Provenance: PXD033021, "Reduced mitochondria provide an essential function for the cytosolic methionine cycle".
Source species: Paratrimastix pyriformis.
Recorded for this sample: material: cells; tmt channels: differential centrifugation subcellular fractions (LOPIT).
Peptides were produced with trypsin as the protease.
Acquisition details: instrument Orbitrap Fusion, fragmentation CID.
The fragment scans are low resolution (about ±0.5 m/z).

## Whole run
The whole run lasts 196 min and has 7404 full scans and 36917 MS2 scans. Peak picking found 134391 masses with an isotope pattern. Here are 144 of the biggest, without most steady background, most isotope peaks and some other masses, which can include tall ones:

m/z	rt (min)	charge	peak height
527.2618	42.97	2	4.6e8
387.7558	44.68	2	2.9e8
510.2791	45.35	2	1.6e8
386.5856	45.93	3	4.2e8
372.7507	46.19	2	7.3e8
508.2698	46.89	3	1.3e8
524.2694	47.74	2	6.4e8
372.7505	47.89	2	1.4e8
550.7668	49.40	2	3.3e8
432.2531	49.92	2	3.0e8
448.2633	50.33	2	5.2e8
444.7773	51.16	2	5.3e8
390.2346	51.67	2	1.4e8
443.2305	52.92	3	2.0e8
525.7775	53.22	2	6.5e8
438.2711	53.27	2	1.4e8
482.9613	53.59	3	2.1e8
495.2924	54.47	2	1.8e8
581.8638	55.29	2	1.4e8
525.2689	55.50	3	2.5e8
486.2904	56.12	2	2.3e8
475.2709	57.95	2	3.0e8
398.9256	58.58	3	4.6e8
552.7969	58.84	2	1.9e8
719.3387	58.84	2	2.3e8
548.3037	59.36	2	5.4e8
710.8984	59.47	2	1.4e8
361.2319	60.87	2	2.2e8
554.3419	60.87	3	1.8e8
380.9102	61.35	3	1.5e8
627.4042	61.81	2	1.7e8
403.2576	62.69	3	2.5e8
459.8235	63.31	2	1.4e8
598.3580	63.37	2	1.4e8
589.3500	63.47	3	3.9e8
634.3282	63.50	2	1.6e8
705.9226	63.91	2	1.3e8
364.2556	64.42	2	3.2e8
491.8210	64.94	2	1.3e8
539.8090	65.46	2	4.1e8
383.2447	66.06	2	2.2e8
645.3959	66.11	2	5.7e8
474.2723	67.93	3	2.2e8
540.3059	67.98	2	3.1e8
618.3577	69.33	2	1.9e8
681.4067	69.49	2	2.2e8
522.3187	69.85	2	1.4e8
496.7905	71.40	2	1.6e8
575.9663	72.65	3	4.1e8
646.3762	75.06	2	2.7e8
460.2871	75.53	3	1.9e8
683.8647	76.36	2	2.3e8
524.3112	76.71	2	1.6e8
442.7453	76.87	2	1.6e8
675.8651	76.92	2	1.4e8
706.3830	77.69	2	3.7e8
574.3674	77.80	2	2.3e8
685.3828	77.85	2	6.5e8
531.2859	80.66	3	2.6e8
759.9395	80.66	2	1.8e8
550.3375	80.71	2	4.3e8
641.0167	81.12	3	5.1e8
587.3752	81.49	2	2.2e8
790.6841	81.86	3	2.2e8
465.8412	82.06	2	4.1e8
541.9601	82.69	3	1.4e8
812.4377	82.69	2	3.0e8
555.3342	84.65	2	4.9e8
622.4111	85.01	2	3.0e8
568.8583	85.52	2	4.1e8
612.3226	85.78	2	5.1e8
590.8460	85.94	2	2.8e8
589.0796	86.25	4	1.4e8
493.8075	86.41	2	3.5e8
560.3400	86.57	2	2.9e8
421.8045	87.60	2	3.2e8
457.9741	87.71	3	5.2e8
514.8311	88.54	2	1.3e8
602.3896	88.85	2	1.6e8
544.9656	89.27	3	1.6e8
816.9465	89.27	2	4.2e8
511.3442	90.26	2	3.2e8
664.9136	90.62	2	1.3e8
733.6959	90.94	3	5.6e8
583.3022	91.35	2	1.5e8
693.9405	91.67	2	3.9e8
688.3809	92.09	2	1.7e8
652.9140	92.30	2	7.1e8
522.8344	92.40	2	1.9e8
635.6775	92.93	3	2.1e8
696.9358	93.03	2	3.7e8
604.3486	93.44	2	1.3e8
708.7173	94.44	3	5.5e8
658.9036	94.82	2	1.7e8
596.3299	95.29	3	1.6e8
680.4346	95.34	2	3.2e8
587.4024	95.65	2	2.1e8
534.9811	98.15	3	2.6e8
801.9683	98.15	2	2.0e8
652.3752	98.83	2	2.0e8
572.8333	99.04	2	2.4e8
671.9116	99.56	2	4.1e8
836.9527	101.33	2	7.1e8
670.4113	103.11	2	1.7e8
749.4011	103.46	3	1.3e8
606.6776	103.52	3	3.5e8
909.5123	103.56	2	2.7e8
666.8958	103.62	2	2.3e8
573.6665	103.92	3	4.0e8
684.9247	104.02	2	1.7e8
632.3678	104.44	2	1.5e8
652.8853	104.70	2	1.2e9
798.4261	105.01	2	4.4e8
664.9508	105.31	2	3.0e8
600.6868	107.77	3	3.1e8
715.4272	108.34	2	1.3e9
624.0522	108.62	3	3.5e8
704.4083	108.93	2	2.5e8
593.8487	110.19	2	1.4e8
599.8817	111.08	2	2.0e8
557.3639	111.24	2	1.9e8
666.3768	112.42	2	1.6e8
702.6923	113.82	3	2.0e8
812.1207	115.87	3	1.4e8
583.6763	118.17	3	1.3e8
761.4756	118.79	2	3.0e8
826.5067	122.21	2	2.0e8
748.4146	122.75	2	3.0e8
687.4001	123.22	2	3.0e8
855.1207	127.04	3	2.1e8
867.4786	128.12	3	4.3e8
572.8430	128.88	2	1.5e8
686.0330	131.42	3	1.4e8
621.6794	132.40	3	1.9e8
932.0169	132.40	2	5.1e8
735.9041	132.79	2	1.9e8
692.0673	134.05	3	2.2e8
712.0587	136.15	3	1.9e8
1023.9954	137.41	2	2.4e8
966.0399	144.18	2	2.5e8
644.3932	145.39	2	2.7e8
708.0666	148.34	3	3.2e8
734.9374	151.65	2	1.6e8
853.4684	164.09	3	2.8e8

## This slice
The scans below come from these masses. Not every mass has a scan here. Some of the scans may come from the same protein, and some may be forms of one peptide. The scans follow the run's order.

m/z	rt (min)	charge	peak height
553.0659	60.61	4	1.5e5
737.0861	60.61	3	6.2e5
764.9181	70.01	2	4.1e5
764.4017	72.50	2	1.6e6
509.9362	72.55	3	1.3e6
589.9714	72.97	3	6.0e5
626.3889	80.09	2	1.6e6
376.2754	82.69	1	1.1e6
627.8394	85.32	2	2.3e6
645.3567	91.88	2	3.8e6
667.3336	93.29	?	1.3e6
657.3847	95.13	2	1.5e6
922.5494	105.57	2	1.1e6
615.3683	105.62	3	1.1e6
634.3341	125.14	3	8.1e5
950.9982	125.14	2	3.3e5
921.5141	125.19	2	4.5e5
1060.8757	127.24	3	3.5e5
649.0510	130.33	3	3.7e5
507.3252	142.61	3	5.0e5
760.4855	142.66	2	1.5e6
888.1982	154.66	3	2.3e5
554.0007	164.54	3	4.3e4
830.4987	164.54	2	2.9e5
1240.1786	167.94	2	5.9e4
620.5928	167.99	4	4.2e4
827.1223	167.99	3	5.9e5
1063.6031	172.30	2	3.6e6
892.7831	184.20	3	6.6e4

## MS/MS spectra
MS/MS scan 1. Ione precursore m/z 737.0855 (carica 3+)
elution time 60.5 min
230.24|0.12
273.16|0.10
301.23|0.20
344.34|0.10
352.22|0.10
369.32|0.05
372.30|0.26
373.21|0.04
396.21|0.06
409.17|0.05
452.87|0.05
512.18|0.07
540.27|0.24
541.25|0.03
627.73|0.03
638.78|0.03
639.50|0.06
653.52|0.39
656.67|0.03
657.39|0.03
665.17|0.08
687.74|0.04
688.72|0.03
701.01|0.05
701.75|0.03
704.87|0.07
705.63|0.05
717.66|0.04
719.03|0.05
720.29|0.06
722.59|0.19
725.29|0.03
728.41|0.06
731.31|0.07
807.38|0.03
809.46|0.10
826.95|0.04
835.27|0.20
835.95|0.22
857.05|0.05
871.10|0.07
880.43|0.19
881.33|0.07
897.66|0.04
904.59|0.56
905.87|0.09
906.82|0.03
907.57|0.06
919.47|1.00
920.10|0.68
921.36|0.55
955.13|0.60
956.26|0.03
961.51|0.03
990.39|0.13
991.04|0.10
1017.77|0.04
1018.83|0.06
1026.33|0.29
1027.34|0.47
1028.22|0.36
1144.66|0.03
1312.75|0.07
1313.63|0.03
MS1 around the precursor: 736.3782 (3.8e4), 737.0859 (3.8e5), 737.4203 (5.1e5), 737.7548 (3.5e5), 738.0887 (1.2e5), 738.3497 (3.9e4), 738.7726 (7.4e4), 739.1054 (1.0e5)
What it could be:
  [+229.1629]-AAPAPTAAPATRPPAAAQPPR, 0.99
Protein: Nuclear protein localization protein 4 (PAPYR_5351, A0ABQ8UJ45)
Fragment ions:
  273.16 a1
  301.23 b1
  344.34 a2
  352.22 y3-NH3
  369.32 y3
  372.30 b2
  373.21 b2 M+1
  452.87 y9++
  540.27 b4
  541.25 b4 M+1
  639.50 y6
  653.52 b12++
  701.01 y14++
  731.31 precursor-H2O+++
  807.38 y8
  809.46 b7
  835.95 y17++
  857.05 b17++
  871.10 y18++
  880.43 b8
  881.33 b8 M+1
  904.59 y9
  919.47 y19++
  921.36 b18++
  955.13 y20++
  1144.66 y11-NH3
  1312.75 y13-NH3
  1313.63 y13-NH3 M+1

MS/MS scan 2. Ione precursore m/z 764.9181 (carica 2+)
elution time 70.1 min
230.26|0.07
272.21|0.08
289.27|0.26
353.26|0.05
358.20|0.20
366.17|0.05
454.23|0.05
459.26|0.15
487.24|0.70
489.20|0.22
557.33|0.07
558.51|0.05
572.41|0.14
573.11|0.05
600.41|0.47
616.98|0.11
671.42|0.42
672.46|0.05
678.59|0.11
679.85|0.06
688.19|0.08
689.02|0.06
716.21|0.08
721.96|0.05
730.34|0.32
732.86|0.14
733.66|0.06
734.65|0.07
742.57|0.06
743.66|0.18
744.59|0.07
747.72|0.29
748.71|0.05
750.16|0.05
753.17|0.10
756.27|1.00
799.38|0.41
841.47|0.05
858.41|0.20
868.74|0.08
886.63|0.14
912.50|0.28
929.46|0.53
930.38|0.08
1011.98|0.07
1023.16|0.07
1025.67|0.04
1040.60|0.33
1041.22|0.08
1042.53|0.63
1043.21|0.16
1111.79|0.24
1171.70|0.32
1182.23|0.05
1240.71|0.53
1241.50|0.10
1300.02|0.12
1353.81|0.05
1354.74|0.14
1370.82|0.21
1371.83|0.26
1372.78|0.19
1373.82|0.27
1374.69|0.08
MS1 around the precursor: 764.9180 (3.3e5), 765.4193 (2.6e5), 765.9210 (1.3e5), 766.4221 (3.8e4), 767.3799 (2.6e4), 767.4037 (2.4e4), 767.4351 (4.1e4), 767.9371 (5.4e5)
What it could be:
  [+229.1629]-QELAQLQAENR, 0.99
Protein: Cilia- and flagella-associated protein 44 (PAPYR_294, A0ABQ8UVC0)
Fragment ions:
  272.21 y2-NH3
  289.27 y2
  358.20 b1
  459.26 a2
  487.24 b2
  489.20 y4
  572.41 a3
  600.41 b3
  671.42 b4
  672.46 b4 M+1
  730.34 y6
  756.27 precursor-H2O++
  799.38 b5
  841.47 y7-NH3
  858.41 y7
  912.50 b6
  929.46 y8
  930.38 y8 M+1
  1040.60 b7
  1042.53 y9
  1171.70 y10
  1240.71 b9
  1354.74 b10

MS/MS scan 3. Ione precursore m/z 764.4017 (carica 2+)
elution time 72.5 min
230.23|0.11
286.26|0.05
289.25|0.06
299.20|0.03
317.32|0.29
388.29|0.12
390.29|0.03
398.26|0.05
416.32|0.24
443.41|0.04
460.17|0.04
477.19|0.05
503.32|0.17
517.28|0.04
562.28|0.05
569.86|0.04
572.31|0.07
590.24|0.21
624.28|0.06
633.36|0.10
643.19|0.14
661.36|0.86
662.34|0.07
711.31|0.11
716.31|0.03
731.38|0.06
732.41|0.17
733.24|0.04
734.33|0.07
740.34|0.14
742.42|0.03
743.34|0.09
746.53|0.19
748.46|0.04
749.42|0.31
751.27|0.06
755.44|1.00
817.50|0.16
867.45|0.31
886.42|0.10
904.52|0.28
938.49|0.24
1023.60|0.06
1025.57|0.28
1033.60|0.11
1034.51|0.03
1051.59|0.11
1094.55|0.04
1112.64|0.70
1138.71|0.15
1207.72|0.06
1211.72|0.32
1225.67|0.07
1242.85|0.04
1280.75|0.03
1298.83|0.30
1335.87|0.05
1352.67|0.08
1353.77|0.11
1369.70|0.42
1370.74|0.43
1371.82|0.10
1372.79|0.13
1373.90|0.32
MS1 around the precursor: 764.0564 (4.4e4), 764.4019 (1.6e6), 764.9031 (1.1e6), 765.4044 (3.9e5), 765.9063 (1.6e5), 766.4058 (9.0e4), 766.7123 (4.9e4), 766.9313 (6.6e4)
What it could be:
  [+229.1629]-SVSSAVGSFSSQR, 0.99
Protein: Secretory carrier membrane protein (PAPYR_207, A0ABQ8UYY1)
Fragment ions:
  286.26 y2-NH3
  289.25 a1
  317.32 b1
  388.29 a2
  390.29 y3
  398.26 b2-H2O
  416.32 b2
  460.17 y4-NH3
  477.19 y4
  503.32 b3
  562.28 a4
  572.31 b4-H2O
  590.24 b4
  624.28 y5
  633.36 a5
  661.36 b5
  662.34 b5 M+1
  711.31 y6
  742.42 b6-H2O
  751.27 y7-NH3
  755.44 precursor-H2O++
  817.50 b7
  867.45 y8
  886.42 b8-H2O
  904.52 b8
  938.49 y9
  1023.60 a9
  1025.57 y10
  1033.60 b9-H2O
  1034.51 b9-H2O M+1
  1051.59 b9
  1094.55 y11-H2O
  1112.64 y11
  1138.71 b10
  1207.72 b11-H2O
  1211.72 y12
  1225.67 b11
  1353.77 b12

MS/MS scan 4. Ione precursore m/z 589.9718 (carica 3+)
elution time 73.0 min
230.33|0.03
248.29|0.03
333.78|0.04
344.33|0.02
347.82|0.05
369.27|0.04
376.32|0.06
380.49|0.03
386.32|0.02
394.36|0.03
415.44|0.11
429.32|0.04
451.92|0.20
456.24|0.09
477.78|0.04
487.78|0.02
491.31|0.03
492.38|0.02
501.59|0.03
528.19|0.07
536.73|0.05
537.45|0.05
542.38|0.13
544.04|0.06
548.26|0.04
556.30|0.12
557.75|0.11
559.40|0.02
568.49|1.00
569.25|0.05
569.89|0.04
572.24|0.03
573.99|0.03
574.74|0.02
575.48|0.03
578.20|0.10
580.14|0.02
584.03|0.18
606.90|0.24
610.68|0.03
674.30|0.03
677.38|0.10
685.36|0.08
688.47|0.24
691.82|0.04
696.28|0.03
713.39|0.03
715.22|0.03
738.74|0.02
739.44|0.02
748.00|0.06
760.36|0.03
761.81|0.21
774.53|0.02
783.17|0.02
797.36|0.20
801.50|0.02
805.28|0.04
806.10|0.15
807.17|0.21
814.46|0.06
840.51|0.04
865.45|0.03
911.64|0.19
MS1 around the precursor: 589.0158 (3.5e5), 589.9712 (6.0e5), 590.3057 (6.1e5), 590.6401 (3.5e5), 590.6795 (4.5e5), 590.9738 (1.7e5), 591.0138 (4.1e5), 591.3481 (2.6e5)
What it could be:
  [+229.1629]-RPPNYPEEYFAR, 0.99
Protein: WASH complex subunit 5 (PAPYR_7328, A0ABQ8UDC0)
Fragment ions:
  386.32 b1
  456.24 y7++
  542.38 b7++
  556.30 y4
  584.03 precursor-H2O+++
  606.90 b8++
  677.38 b4-NH3
  685.36 y5
  688.47 b9++
  761.81 b10++
  797.36 b11++ or y6-NH3
  814.46 y6
  911.64 y7

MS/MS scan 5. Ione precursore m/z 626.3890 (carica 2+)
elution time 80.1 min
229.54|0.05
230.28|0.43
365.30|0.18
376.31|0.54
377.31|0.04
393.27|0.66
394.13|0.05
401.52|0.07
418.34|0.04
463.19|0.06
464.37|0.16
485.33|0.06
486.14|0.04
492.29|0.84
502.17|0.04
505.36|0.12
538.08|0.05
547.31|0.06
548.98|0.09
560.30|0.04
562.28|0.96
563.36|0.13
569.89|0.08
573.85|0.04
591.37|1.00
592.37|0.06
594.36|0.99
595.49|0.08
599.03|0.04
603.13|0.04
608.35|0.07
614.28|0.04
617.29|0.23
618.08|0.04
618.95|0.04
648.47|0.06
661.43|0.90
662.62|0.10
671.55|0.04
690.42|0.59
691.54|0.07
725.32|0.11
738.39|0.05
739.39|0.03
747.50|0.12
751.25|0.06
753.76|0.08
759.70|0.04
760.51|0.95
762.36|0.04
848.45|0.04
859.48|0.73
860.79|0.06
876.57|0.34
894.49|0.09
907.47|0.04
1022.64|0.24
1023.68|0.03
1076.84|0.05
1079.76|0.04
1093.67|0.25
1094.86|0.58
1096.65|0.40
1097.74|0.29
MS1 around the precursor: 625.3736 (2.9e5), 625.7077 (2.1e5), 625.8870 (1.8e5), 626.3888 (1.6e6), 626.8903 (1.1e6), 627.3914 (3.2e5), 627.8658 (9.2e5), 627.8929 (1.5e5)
What it could be:
  [+229.1629]-YVVVGEK[+229.1629], 0.99
Protein: Cilia- and flagella-associated protein 44 (PAPYR_294, A0ABQ8UVC0)
Fragment ions:
  365.30 a1
  376.31 y1
  377.31 y1 M+1
  393.27 b1
  394.13 b1 M+1
  464.37 a2
  492.29 b2
  505.36 y2
  562.28 y3
  591.37 b3
  592.37 b3 M+1
  617.29 precursor-H2O++
  661.43 y4
  662.62 y4 M+1
  690.42 b4
  691.54 b4 M+1
  747.50 b5
  760.51 y5
  859.48 y6
  876.57 b6

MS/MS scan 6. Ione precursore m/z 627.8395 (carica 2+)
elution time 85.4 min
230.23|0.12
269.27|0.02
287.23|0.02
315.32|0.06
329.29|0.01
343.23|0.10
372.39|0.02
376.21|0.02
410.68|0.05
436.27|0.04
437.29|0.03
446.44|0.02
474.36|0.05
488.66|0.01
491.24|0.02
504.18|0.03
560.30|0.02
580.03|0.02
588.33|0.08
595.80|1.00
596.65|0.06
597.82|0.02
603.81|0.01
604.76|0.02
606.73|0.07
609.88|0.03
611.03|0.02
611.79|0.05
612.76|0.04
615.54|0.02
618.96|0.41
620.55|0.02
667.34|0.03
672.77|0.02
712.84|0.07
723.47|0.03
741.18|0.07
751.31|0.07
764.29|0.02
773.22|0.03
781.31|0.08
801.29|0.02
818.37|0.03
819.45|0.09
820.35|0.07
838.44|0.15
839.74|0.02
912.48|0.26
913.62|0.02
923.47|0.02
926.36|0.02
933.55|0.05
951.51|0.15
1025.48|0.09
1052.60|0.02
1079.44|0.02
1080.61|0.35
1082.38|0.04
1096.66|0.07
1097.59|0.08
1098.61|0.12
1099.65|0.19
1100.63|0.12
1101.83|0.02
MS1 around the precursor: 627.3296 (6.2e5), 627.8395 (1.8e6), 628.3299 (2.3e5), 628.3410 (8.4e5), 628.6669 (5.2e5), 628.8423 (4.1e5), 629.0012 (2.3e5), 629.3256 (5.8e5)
What it could be:
  [+229.1629]-IMNYSIER, 0.99
Protein: WASH complex subunit 5 (PAPYR_7328, A0ABQ8UDC0)
Fragment ions:
  287.23 y2-NH3
  315.32 a1
  343.23 b1
  474.36 b2
  504.18 y4
  560.30 a3
  588.33 b3
  618.96 precursor-H2O++
  667.34 y5
  723.47 a4
  751.31 b4
  781.31 y6
  838.44 b5
  912.48 y7
  913.62 y7 M+1
  923.47 a6
  933.55 b6-H2O
  951.51 b6
  1052.60 a7
  1080.61 b7

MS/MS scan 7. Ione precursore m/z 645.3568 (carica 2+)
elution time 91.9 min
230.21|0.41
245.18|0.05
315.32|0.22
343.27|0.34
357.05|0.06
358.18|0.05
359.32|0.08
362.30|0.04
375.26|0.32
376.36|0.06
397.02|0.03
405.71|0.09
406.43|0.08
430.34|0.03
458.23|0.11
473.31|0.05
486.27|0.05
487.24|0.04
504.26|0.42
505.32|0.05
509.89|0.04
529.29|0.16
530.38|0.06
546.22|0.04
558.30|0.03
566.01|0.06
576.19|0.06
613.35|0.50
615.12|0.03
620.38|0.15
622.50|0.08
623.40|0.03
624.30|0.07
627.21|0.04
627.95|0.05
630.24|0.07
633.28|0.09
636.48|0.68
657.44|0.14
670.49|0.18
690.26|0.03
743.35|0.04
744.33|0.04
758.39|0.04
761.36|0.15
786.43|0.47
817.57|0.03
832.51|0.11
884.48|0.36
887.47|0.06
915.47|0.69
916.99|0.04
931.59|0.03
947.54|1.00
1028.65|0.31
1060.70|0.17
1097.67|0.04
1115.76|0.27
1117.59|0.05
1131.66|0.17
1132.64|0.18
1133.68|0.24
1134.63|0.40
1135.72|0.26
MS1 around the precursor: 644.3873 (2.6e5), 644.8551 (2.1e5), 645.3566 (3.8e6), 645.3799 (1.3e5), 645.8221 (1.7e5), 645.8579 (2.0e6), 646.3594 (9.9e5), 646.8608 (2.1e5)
What it could be:
  [+229.1629]-IWQEELSR, 0.99
Protein: WASH complex subunit 5 (PAPYR_7328, A0ABQ8UDC0)
Fragment ions:
  245.18 y2-NH3
  315.32 a1
  343.27 b1
  375.26 y3
  376.36 y3 M+1
  486.27 y4-H2O
  504.26 y4
  505.32 y4 M+1
  529.29 b2
  530.38 b2 M+1
  633.28 y5
  636.48 precursor-H2O++
  657.44 b3
  743.35 y6-H2O
  744.33 y6-NH3
  761.36 y6
  786.43 b4
  887.47 a5
  915.47 b5
  947.54 y7
  1028.65 b6
  1097.67 b7-H2O
  1115.76 b7

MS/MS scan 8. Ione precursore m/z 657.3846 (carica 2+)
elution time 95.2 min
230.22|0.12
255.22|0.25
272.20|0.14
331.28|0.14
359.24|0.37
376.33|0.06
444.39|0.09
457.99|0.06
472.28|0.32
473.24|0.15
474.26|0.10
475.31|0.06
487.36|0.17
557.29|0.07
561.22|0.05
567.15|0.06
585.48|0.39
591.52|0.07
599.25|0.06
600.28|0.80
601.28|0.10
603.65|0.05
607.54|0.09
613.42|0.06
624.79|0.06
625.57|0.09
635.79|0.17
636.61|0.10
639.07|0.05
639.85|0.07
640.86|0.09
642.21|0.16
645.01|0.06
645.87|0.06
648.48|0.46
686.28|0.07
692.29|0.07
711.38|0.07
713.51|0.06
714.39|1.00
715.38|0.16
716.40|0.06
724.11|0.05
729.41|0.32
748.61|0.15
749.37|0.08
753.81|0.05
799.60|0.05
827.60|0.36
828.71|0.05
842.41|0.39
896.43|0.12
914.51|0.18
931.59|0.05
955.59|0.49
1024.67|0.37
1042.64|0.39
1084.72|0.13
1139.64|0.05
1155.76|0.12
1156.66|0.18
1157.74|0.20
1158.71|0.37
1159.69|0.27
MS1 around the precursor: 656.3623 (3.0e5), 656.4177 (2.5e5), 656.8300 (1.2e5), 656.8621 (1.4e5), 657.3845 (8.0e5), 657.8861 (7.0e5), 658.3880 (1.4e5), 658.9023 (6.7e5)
What it could be:
  [+229.1629]-ELLELSQPR, 0.99
Protein: WASH complex subunit 5 (PAPYR_7328, A0ABQ8UDC0)
Fragment ions:
  255.22 y2-NH3
  272.20 y2
  331.28 a1
  359.24 b1
  444.39 a2
  472.28 b2
  487.36 y4
  557.29 a3
  585.48 b3
  600.28 y5
  601.28 y5 M+1
  648.48 precursor-H2O++
  711.38 y6-H2O
  714.39 b4
  715.38 b4 M+1
  729.41 y6
  799.60 a5
  827.60 b5
  828.71 b5 M+1
  842.41 y7
  896.43 b6-H2O
  914.51 b6
  955.59 y8
  1024.67 b7-H2O
  1042.64 b7
  1139.64 b8

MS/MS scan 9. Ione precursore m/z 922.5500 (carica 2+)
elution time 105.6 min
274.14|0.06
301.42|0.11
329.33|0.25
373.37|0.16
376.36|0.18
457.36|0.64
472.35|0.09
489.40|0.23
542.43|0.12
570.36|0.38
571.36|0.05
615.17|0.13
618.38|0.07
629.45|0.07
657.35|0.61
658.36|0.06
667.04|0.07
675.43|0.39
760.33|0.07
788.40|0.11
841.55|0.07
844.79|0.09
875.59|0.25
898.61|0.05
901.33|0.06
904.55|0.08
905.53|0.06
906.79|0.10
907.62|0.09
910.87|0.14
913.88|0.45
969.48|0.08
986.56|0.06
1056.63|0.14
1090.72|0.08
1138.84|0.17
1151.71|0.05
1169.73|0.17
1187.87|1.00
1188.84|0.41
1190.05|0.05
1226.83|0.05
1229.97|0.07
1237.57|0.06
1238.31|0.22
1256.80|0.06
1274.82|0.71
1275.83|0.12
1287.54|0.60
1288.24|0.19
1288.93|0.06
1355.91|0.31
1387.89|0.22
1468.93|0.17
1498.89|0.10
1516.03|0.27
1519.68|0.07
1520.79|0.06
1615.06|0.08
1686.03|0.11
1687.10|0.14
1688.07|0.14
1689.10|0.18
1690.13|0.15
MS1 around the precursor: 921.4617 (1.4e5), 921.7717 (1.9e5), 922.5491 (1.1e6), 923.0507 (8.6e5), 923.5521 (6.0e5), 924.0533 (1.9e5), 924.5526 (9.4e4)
What it could be:
  [+229.1629]-VQISPSQSIGELK[+229.1629], 0.99
Protein: Nuclear protein localization protein 4 (PAPYR_5351, A0ABQ8UJ45)
Fragment ions:
  301.42 a1
  329.33 b1
  376.36 y1
  457.36 b2
  472.35 y2-NH3
  489.40 y2
  542.43 a3
  570.36 b3
  571.36 b3 M+1
  618.38 y3
  629.45 a4
  657.35 b4
  658.36 b4 M+1
  675.43 y4
  841.55 b6
  875.59 y6
  913.88 precursor-H2O++
  969.48 b7
  986.56 y7-NH3
  1056.63 b8
  1090.72 y8
  1151.71 b9-H2O
  1169.73 b9
  1187.87 y9
  1188.84 y9 M+1
  1226.83 b10
  1256.80 y10-H2O
  1274.82 y10
  1275.83 y10 M+1
  1355.91 b11
  1387.89 y11
  1468.93 b12
  1498.89 y12-NH3
  1516.03 y12

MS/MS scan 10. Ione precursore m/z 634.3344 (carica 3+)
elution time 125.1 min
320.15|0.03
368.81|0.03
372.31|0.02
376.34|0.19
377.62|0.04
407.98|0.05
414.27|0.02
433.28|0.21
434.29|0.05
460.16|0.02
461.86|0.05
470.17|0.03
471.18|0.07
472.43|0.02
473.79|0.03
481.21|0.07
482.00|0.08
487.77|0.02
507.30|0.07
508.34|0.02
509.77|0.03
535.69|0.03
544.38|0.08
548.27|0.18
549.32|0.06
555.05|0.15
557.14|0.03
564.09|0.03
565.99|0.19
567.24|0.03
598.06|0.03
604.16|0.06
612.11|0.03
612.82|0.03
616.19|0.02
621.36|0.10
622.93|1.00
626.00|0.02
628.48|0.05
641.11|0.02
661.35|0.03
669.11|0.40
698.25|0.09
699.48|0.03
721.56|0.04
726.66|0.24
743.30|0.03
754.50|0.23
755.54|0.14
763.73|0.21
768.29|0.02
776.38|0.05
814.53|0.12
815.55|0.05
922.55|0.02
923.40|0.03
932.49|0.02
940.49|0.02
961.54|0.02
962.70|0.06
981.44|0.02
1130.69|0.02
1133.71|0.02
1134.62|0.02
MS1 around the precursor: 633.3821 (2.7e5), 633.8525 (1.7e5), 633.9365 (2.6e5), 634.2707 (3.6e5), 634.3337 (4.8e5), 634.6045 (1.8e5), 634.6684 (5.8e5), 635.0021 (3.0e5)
What it could be:
  [+229.1629]-LAEEAAFGDFNMK[+229.1629], 0.99
Protein: Cilia- and flagella-associated protein 44 (PAPYR_294, A0ABQ8UVC0)
Fragment ions:
  376.34 y1
  414.27 b2
  507.30 y2
  508.34 y2 M+1
  544.38 y7++
  621.36 y3
  698.25 b11++
  743.30 b5
  754.50 b12-H2O++
  763.73 b12++
  814.53 b6
  815.55 b6 M+1
  940.49 y6
  961.54 b7
  1133.71 b9

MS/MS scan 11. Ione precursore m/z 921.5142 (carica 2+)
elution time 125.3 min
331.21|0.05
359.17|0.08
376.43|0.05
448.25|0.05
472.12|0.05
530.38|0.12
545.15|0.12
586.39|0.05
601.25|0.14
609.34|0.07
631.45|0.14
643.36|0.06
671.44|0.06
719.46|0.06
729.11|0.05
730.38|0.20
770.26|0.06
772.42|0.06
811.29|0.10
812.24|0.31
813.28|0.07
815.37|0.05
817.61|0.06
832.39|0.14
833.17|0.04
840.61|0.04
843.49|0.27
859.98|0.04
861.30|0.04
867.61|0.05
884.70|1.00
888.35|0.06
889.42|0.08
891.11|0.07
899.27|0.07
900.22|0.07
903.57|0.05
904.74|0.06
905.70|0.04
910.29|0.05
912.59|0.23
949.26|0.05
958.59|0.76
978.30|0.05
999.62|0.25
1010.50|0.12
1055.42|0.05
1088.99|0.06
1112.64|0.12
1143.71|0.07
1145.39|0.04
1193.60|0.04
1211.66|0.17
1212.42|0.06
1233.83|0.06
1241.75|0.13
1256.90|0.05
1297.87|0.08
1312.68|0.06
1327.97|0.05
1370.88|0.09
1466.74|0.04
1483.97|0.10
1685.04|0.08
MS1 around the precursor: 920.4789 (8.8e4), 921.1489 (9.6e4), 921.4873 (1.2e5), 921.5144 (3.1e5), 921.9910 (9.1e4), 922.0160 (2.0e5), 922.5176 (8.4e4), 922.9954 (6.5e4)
What it could be:
  [+229.1629]-ELEELN[+0.9840]GQLAGIVAR, 0.99
Protein: Cilia- and flagella-associated protein 44 (PAPYR_294, A0ABQ8UVC0)
Fragment ions:
  331.21 a1
  359.17 b1
  586.39 y6
  601.25 b3
  730.38 b4
  843.49 b5
  867.61 y9-NH3
  884.70 y9
  912.59 precursor-H2O++
  958.59 b6
  999.62 y10
  1112.64 y11
  1143.71 b8
  1241.75 y12
  1256.90 b9
  1370.88 y13
  1466.74 y14-NH3
  1483.97 y14

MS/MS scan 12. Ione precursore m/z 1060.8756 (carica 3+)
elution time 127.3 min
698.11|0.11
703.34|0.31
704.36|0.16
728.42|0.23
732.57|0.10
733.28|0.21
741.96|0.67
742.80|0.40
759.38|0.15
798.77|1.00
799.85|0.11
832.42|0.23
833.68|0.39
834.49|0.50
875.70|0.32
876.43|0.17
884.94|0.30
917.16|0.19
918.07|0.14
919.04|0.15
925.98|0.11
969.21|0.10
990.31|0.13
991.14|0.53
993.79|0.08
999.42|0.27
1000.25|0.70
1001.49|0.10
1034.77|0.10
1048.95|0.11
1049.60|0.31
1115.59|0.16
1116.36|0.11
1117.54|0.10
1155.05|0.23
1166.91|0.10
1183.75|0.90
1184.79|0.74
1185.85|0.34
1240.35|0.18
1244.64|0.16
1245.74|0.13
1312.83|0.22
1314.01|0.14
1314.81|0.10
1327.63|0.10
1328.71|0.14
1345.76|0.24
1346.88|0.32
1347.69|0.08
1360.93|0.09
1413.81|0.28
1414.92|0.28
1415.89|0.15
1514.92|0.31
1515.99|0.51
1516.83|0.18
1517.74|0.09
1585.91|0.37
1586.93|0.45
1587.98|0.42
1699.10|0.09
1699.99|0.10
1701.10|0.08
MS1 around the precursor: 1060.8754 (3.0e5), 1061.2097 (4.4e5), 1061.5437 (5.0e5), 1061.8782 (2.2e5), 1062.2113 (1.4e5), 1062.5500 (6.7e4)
What it could be:
  [+229.1629]-GTLSDEPADETHLATTEPVIVELAETGR, 0.90
Protein: Nuclear protein localization protein 4 (PAPYR_5351, A0ABQ8UJ45)
Fragment ions:
  703.34 b5
  704.36 b5 M+1
  741.96 b12++
  798.77 b13++
  832.42 b6
  875.70 b15-H2O++
  925.98 b16-H2O++ or y26-H2O+++
  969.21 y18++
  999.42 b17++
  1115.59 b9
  1183.75 y11
  1184.79 y11 M+1
  1244.64 b10
  1245.74 b10 M+1
  1312.83 y12
  1314.01 y12 M+1
  1327.63 b11-H2O
  1345.76 b11
  1413.81 y13
  1414.92 y13 M+1
  1514.92 y14
  1585.91 y15
  1699.10 y16
  1699.99 y16 M+1

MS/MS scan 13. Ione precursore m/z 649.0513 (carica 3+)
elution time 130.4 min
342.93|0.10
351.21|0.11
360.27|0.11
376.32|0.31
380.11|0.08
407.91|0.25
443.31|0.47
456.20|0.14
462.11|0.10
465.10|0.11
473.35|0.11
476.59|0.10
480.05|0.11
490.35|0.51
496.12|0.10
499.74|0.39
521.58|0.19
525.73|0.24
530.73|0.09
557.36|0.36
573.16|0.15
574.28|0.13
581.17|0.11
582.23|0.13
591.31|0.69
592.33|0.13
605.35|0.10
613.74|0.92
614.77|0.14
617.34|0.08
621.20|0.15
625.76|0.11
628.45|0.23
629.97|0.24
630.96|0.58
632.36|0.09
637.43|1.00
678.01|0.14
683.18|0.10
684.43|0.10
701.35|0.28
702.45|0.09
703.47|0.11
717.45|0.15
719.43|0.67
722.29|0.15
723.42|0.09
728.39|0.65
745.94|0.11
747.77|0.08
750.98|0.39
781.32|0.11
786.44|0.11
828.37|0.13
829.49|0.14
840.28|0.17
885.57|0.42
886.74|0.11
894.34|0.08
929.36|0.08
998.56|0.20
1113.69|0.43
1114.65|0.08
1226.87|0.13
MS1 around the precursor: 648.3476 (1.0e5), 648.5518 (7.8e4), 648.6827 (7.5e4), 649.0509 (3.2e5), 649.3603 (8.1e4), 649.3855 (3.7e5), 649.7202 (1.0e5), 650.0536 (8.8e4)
What it could be:
  [+229.1629]-TILNDVIDIQTNK[+229.1629], 0.99
Protein: WASH complex subunit 5 (PAPYR_7328, A0ABQ8UDC0)
Fragment ions:
  360.27 y4++
  376.32 y1
  443.31 b6++
  473.35 y2-NH3
  490.35 y2
  499.74 b7++
  557.36 b3 or b8++
  591.31 y3
  592.33 y3 M+1
  613.74 b9++
  678.01 b10++
  719.43 y4
  728.39 b11++
  786.44 b5
  885.57 b6
  886.74 b6 M+1
  998.56 b7
  1113.69 b8
  1114.65 b8 M+1
  1226.87 b9

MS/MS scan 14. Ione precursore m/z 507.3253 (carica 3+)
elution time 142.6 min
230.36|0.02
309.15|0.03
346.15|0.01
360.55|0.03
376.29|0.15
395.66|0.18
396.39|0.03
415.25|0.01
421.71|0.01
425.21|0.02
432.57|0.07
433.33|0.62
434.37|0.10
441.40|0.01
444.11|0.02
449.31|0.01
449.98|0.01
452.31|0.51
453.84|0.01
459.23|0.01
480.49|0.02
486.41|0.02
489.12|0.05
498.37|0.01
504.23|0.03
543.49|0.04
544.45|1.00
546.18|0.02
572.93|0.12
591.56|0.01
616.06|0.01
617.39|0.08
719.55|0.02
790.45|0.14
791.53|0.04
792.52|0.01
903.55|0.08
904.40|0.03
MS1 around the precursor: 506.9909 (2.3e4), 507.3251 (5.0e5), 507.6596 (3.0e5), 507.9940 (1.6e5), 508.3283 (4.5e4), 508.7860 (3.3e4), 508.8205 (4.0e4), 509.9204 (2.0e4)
What it could be:
  [+229.1629]-TLFQALLAGK[+229.1629], 0.99
Protein: WASH complex subunit 5 (PAPYR_7328, A0ABQ8UDC0)
Fragment ions:
  309.15 y4++
  376.29 y1
  395.66 b5++
  433.33 y2
  434.37 y2 M+1
  452.31 b6++
  504.23 y3
  544.45 b8++
  572.93 b9++
  617.39 y4
  790.45 b5
  791.53 b5 M+1
  903.55 b6
  904.40 b6 M+1

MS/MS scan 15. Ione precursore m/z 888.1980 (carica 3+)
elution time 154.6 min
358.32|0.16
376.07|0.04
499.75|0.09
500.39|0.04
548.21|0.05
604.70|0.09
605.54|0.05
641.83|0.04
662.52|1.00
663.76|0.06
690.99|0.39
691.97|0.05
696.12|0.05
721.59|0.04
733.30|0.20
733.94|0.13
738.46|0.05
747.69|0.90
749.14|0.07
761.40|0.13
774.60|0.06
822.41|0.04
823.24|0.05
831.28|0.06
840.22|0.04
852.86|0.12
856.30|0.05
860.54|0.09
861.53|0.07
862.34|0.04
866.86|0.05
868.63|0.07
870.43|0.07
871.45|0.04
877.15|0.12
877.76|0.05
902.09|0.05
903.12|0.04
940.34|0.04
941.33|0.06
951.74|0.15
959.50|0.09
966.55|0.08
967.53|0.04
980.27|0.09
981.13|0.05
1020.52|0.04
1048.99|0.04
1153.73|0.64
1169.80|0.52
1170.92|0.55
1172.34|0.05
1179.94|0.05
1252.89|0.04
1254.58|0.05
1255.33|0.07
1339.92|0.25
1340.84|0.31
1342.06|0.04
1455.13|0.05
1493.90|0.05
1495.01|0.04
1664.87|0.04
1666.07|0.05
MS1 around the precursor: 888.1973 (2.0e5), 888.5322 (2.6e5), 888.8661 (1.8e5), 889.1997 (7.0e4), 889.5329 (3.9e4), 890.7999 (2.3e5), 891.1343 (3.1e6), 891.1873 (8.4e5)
What it could be:
  [+229.1629]-QPGK[+229.1629]EPIDGIPLVVGMATLLR, 0.99
Protein: WASH complex subunit 5 (PAPYR_7328, A0ABQ8UDC0)
Fragment ions:
  358.32 b1
  499.75 b5++
  604.70 b7++
  662.52 b8++
  690.99 b9++
  738.46 b10-H2O++
  747.69 b10++
  761.40 y7
  852.86 b12++
  860.54 y8
  902.09 b13++
  951.74 b14++
  959.50 y9
  980.27 b15++
  1169.80 y11
  1339.92 y13
  1493.90 b10
  1495.01 b10 M+1

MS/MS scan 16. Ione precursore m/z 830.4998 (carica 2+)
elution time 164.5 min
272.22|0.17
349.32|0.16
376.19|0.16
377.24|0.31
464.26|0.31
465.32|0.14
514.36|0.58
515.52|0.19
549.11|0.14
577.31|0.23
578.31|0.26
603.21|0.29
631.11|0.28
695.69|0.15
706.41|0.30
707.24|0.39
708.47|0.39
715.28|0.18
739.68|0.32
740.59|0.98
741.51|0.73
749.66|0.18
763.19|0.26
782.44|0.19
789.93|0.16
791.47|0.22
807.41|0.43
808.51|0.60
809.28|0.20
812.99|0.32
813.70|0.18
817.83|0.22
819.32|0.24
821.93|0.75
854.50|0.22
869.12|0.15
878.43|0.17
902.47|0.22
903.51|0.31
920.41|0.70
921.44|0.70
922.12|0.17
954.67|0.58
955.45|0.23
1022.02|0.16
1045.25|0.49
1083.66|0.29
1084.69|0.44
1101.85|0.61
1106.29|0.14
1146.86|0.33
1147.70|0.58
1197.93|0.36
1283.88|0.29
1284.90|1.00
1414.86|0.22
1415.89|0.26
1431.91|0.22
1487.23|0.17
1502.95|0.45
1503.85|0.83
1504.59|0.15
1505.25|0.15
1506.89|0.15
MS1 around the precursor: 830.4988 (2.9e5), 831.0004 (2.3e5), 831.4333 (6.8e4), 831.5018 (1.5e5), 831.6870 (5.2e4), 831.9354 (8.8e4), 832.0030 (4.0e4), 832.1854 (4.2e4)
What it could be:
  [+229.1629]-FSLETIPEILLR, 0.99
Protein: Uncharacterized protein (PAPYR_6763, A0ABQ8UEP7)
Fragment ions:
  349.32 a1
  377.24 b1
  464.26 b2
  514.36 y4
  515.52 y4 M+1
  577.31 b3
  706.41 b4
  740.59 y6
  807.41 b5
  902.47 b6-H2O
  920.41 b6
  954.67 y8
  1083.66 y9
  1146.86 b8
  1283.88 y11

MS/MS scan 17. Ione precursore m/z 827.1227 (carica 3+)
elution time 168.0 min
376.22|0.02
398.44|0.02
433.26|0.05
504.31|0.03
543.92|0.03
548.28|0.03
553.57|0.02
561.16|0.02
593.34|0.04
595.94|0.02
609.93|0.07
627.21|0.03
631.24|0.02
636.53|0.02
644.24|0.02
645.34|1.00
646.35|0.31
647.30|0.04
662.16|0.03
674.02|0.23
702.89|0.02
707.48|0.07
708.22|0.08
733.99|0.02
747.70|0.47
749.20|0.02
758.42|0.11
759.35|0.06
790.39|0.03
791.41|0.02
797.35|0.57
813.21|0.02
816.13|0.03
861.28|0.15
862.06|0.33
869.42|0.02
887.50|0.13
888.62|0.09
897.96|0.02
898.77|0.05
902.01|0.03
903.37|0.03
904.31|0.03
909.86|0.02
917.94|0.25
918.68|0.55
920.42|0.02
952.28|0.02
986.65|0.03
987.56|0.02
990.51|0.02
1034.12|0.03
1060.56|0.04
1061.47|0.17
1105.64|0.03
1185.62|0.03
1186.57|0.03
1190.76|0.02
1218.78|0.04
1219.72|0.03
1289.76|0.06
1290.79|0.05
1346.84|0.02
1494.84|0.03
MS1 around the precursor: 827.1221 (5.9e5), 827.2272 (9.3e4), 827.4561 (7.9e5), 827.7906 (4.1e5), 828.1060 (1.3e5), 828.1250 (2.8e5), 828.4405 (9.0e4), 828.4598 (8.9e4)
What it could be:
  [+229.1629]-FGNIELSDIAGFVELPDGK[+229.1629], 0.99
Protein: Cilia- and flagella-associated protein 44 (PAPYR_294, A0ABQ8UVC0)
Fragment ions:
  376.22 y1
  433.26 y2
  609.93 b9++
  645.34 y4
  646.35 y4 M+1
  674.02 b11++
  747.70 b12++
  758.42 y5
  759.35 y5 M+1
  790.39 b5
  791.41 b5 M+1
  797.35 b13++
  861.28 b14++
  887.50 y6
  888.62 y6 M+1
  903.37 b6
  917.94 b15++
  986.65 y7
  987.56 y7 M+1
  990.51 b7
  1105.64 b8
  1218.78 b9
  1219.72 b9 M+1
  1289.76 b10
  1290.79 b10 M+1
  1346.84 b11

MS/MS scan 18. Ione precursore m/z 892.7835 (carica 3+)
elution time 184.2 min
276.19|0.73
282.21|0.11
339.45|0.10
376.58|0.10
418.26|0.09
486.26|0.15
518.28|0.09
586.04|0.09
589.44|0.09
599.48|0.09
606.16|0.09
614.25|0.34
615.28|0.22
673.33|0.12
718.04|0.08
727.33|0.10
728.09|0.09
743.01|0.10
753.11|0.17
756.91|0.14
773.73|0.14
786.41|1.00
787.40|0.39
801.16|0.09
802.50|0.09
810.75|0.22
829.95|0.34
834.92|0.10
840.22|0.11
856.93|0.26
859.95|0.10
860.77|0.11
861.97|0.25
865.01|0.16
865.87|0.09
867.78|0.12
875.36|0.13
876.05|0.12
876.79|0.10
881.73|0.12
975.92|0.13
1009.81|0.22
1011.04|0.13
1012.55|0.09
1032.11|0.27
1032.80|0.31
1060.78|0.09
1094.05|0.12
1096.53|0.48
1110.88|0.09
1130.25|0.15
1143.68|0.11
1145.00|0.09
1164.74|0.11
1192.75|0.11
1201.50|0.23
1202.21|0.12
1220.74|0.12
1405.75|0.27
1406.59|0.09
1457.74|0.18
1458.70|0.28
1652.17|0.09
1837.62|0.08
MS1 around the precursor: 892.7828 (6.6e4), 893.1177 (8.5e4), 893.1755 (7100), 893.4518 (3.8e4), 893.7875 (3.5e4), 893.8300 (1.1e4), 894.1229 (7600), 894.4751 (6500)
What it could be:
  [+229.1629]-WWALPGGDEESPNPALLQPLPC[+57.0215], 0.90
Protein: Cilia- and flagella-associated protein 44 (PAPYR_294, A0ABQ8UVC0)
Fragment ions:
  276.19 y2
  486.26 y4
  614.25 y5
  673.33 b3
  727.33 y6
  786.41 b4
  787.40 b4 M+1
  834.92 b13++
  975.92 b16++
  1032.11 b17++
  1096.53 b18++
  1145.00 b19++
  1201.50 b20++
  1457.74 b11

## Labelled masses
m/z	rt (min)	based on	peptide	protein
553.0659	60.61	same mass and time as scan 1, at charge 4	[+229.1629]-AAPAPTAAPATRPPAAAQPPR	Nuclear protein localization protein 4 (A0ABQ8UJ45)
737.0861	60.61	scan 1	[+229.1629]-AAPAPTAAPATRPPAAAQPPR	Nuclear protein localization protein 4 (A0ABQ8UJ45)
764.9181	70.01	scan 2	[+229.1629]-QELAQLQAENR	Cilia- and flagella-associated protein 44 (A0ABQ8UVC0)
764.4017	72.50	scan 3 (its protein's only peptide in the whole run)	[+229.1629]-SVSSAVGSFSSQR	Secretory carrier membrane protein (A0ABQ8UYY1) (rests on one peptide)
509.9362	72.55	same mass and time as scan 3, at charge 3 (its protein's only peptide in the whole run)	[+229.1629]-SVSSAVGSFSSQR	Secretory carrier membrane protein (A0ABQ8UYY1) (rests on one peptide)
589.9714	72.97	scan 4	[+229.1629]-RPPNYPEEYFAR	WASH complex subunit 5 (A0ABQ8UDC0)
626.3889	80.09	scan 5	[+229.1629]-YVVVGEK[+229.1629]	Cilia- and flagella-associated protein 44 (A0ABQ8UVC0)
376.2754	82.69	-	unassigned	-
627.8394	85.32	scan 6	[+229.1629]-IMNYSIER	WASH complex subunit 5 (A0ABQ8UDC0)
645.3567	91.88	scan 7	[+229.1629]-IWQEELSR	WASH complex subunit 5 (A0ABQ8UDC0)
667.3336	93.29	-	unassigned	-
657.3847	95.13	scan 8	[+229.1629]-ELLELSQPR	WASH complex subunit 5 (A0ABQ8UDC0)
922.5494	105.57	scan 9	[+229.1629]-VQISPSQSIGELK[+229.1629]	Nuclear protein localization protein 4 (A0ABQ8UJ45)
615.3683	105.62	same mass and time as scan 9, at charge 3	[+229.1629]-VQISPSQSIGELK[+229.1629]	Nuclear protein localization protein 4 (A0ABQ8UJ45)
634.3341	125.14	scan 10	[+229.1629]-LAEEAAFGDFNMK[+229.1629]	Cilia- and flagella-associated protein 44 (A0ABQ8UVC0)
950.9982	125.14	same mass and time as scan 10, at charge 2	[+229.1629]-LAEEAAFGDFNMK[+229.1629]	Cilia- and flagella-associated protein 44 (A0ABQ8UVC0)
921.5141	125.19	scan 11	[+229.1629]-ELEELN[+0.9840]GQLAGIVAR	Cilia- and flagella-associated protein 44 (A0ABQ8UVC0)
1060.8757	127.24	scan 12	[+229.1629]-GTLSDEPADETHLATTEPVIVELAETGR	Nuclear protein localization protein 4 (A0ABQ8UJ45)
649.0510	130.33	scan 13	[+229.1629]-TILNDVIDIQTNK[+229.1629]	WASH complex subunit 5 (A0ABQ8UDC0)
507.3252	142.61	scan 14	[+229.1629]-TLFQALLAGK[+229.1629]	WASH complex subunit 5 (A0ABQ8UDC0)
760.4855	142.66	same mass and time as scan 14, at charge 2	[+229.1629]-TLFQALLAGK[+229.1629]	WASH complex subunit 5 (A0ABQ8UDC0)
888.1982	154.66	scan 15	[+229.1629]-QPGK[+229.1629]EPIDGIPLVVGMATLLR	WASH complex subunit 5 (A0ABQ8UDC0)
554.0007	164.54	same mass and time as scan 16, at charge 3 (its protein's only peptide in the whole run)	[+229.1629]-FSLETIPEILLR	Uncharacterized protein (A0ABQ8UEP7) (rests on one peptide)
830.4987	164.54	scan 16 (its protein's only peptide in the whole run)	[+229.1629]-FSLETIPEILLR	Uncharacterized protein (A0ABQ8UEP7) (rests on one peptide)
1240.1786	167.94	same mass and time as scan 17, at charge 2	[+229.1629]-FGNIELSDIAGFVELPDGK[+229.1629]	Cilia- and flagella-associated protein 44 (A0ABQ8UVC0)
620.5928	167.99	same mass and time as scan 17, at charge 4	[+229.1629]-FGNIELSDIAGFVELPDGK[+229.1629]	Cilia- and flagella-associated protein 44 (A0ABQ8UVC0)
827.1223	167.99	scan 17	[+229.1629]-FGNIELSDIAGFVELPDGK[+229.1629]	Cilia- and flagella-associated protein 44 (A0ABQ8UVC0)
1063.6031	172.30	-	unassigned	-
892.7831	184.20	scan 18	[+229.1629]-WWALPGGDEESPNPALLQPLPC[+57.0215]	Cilia- and flagella-associated protein 44 (A0ABQ8UVC0)

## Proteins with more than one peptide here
- Scans 1, 9 and 12: 3 peptides of Nuclear protein localization protein 4 (PAPYR_5351, A0ABQ8UJ45). These scans cover residues 163-183, 201-213 and 523-550 of its 653 residues.
- Scans 2, 5, 10, 11, 17 and 18: 6 peptides of Cilia- and flagella-associated protein 44 (PAPYR_294, A0ABQ8UVC0). These scans cover residues 983-989, 1103-1121, 1199-1220, 1921-1931, 2180-2192 and 2585-2599 of its 3210 residues.
- Scans 4, 6, 7, 8, 13, 14 and 15: 7 peptides of WASH complex subunit 5 (PAPYR_7328, A0ABQ8UDC0). These scans cover residues 201-212, 414-423, 624-636, 756-771, 817-825 and 1113-1133 of its 1213 residues.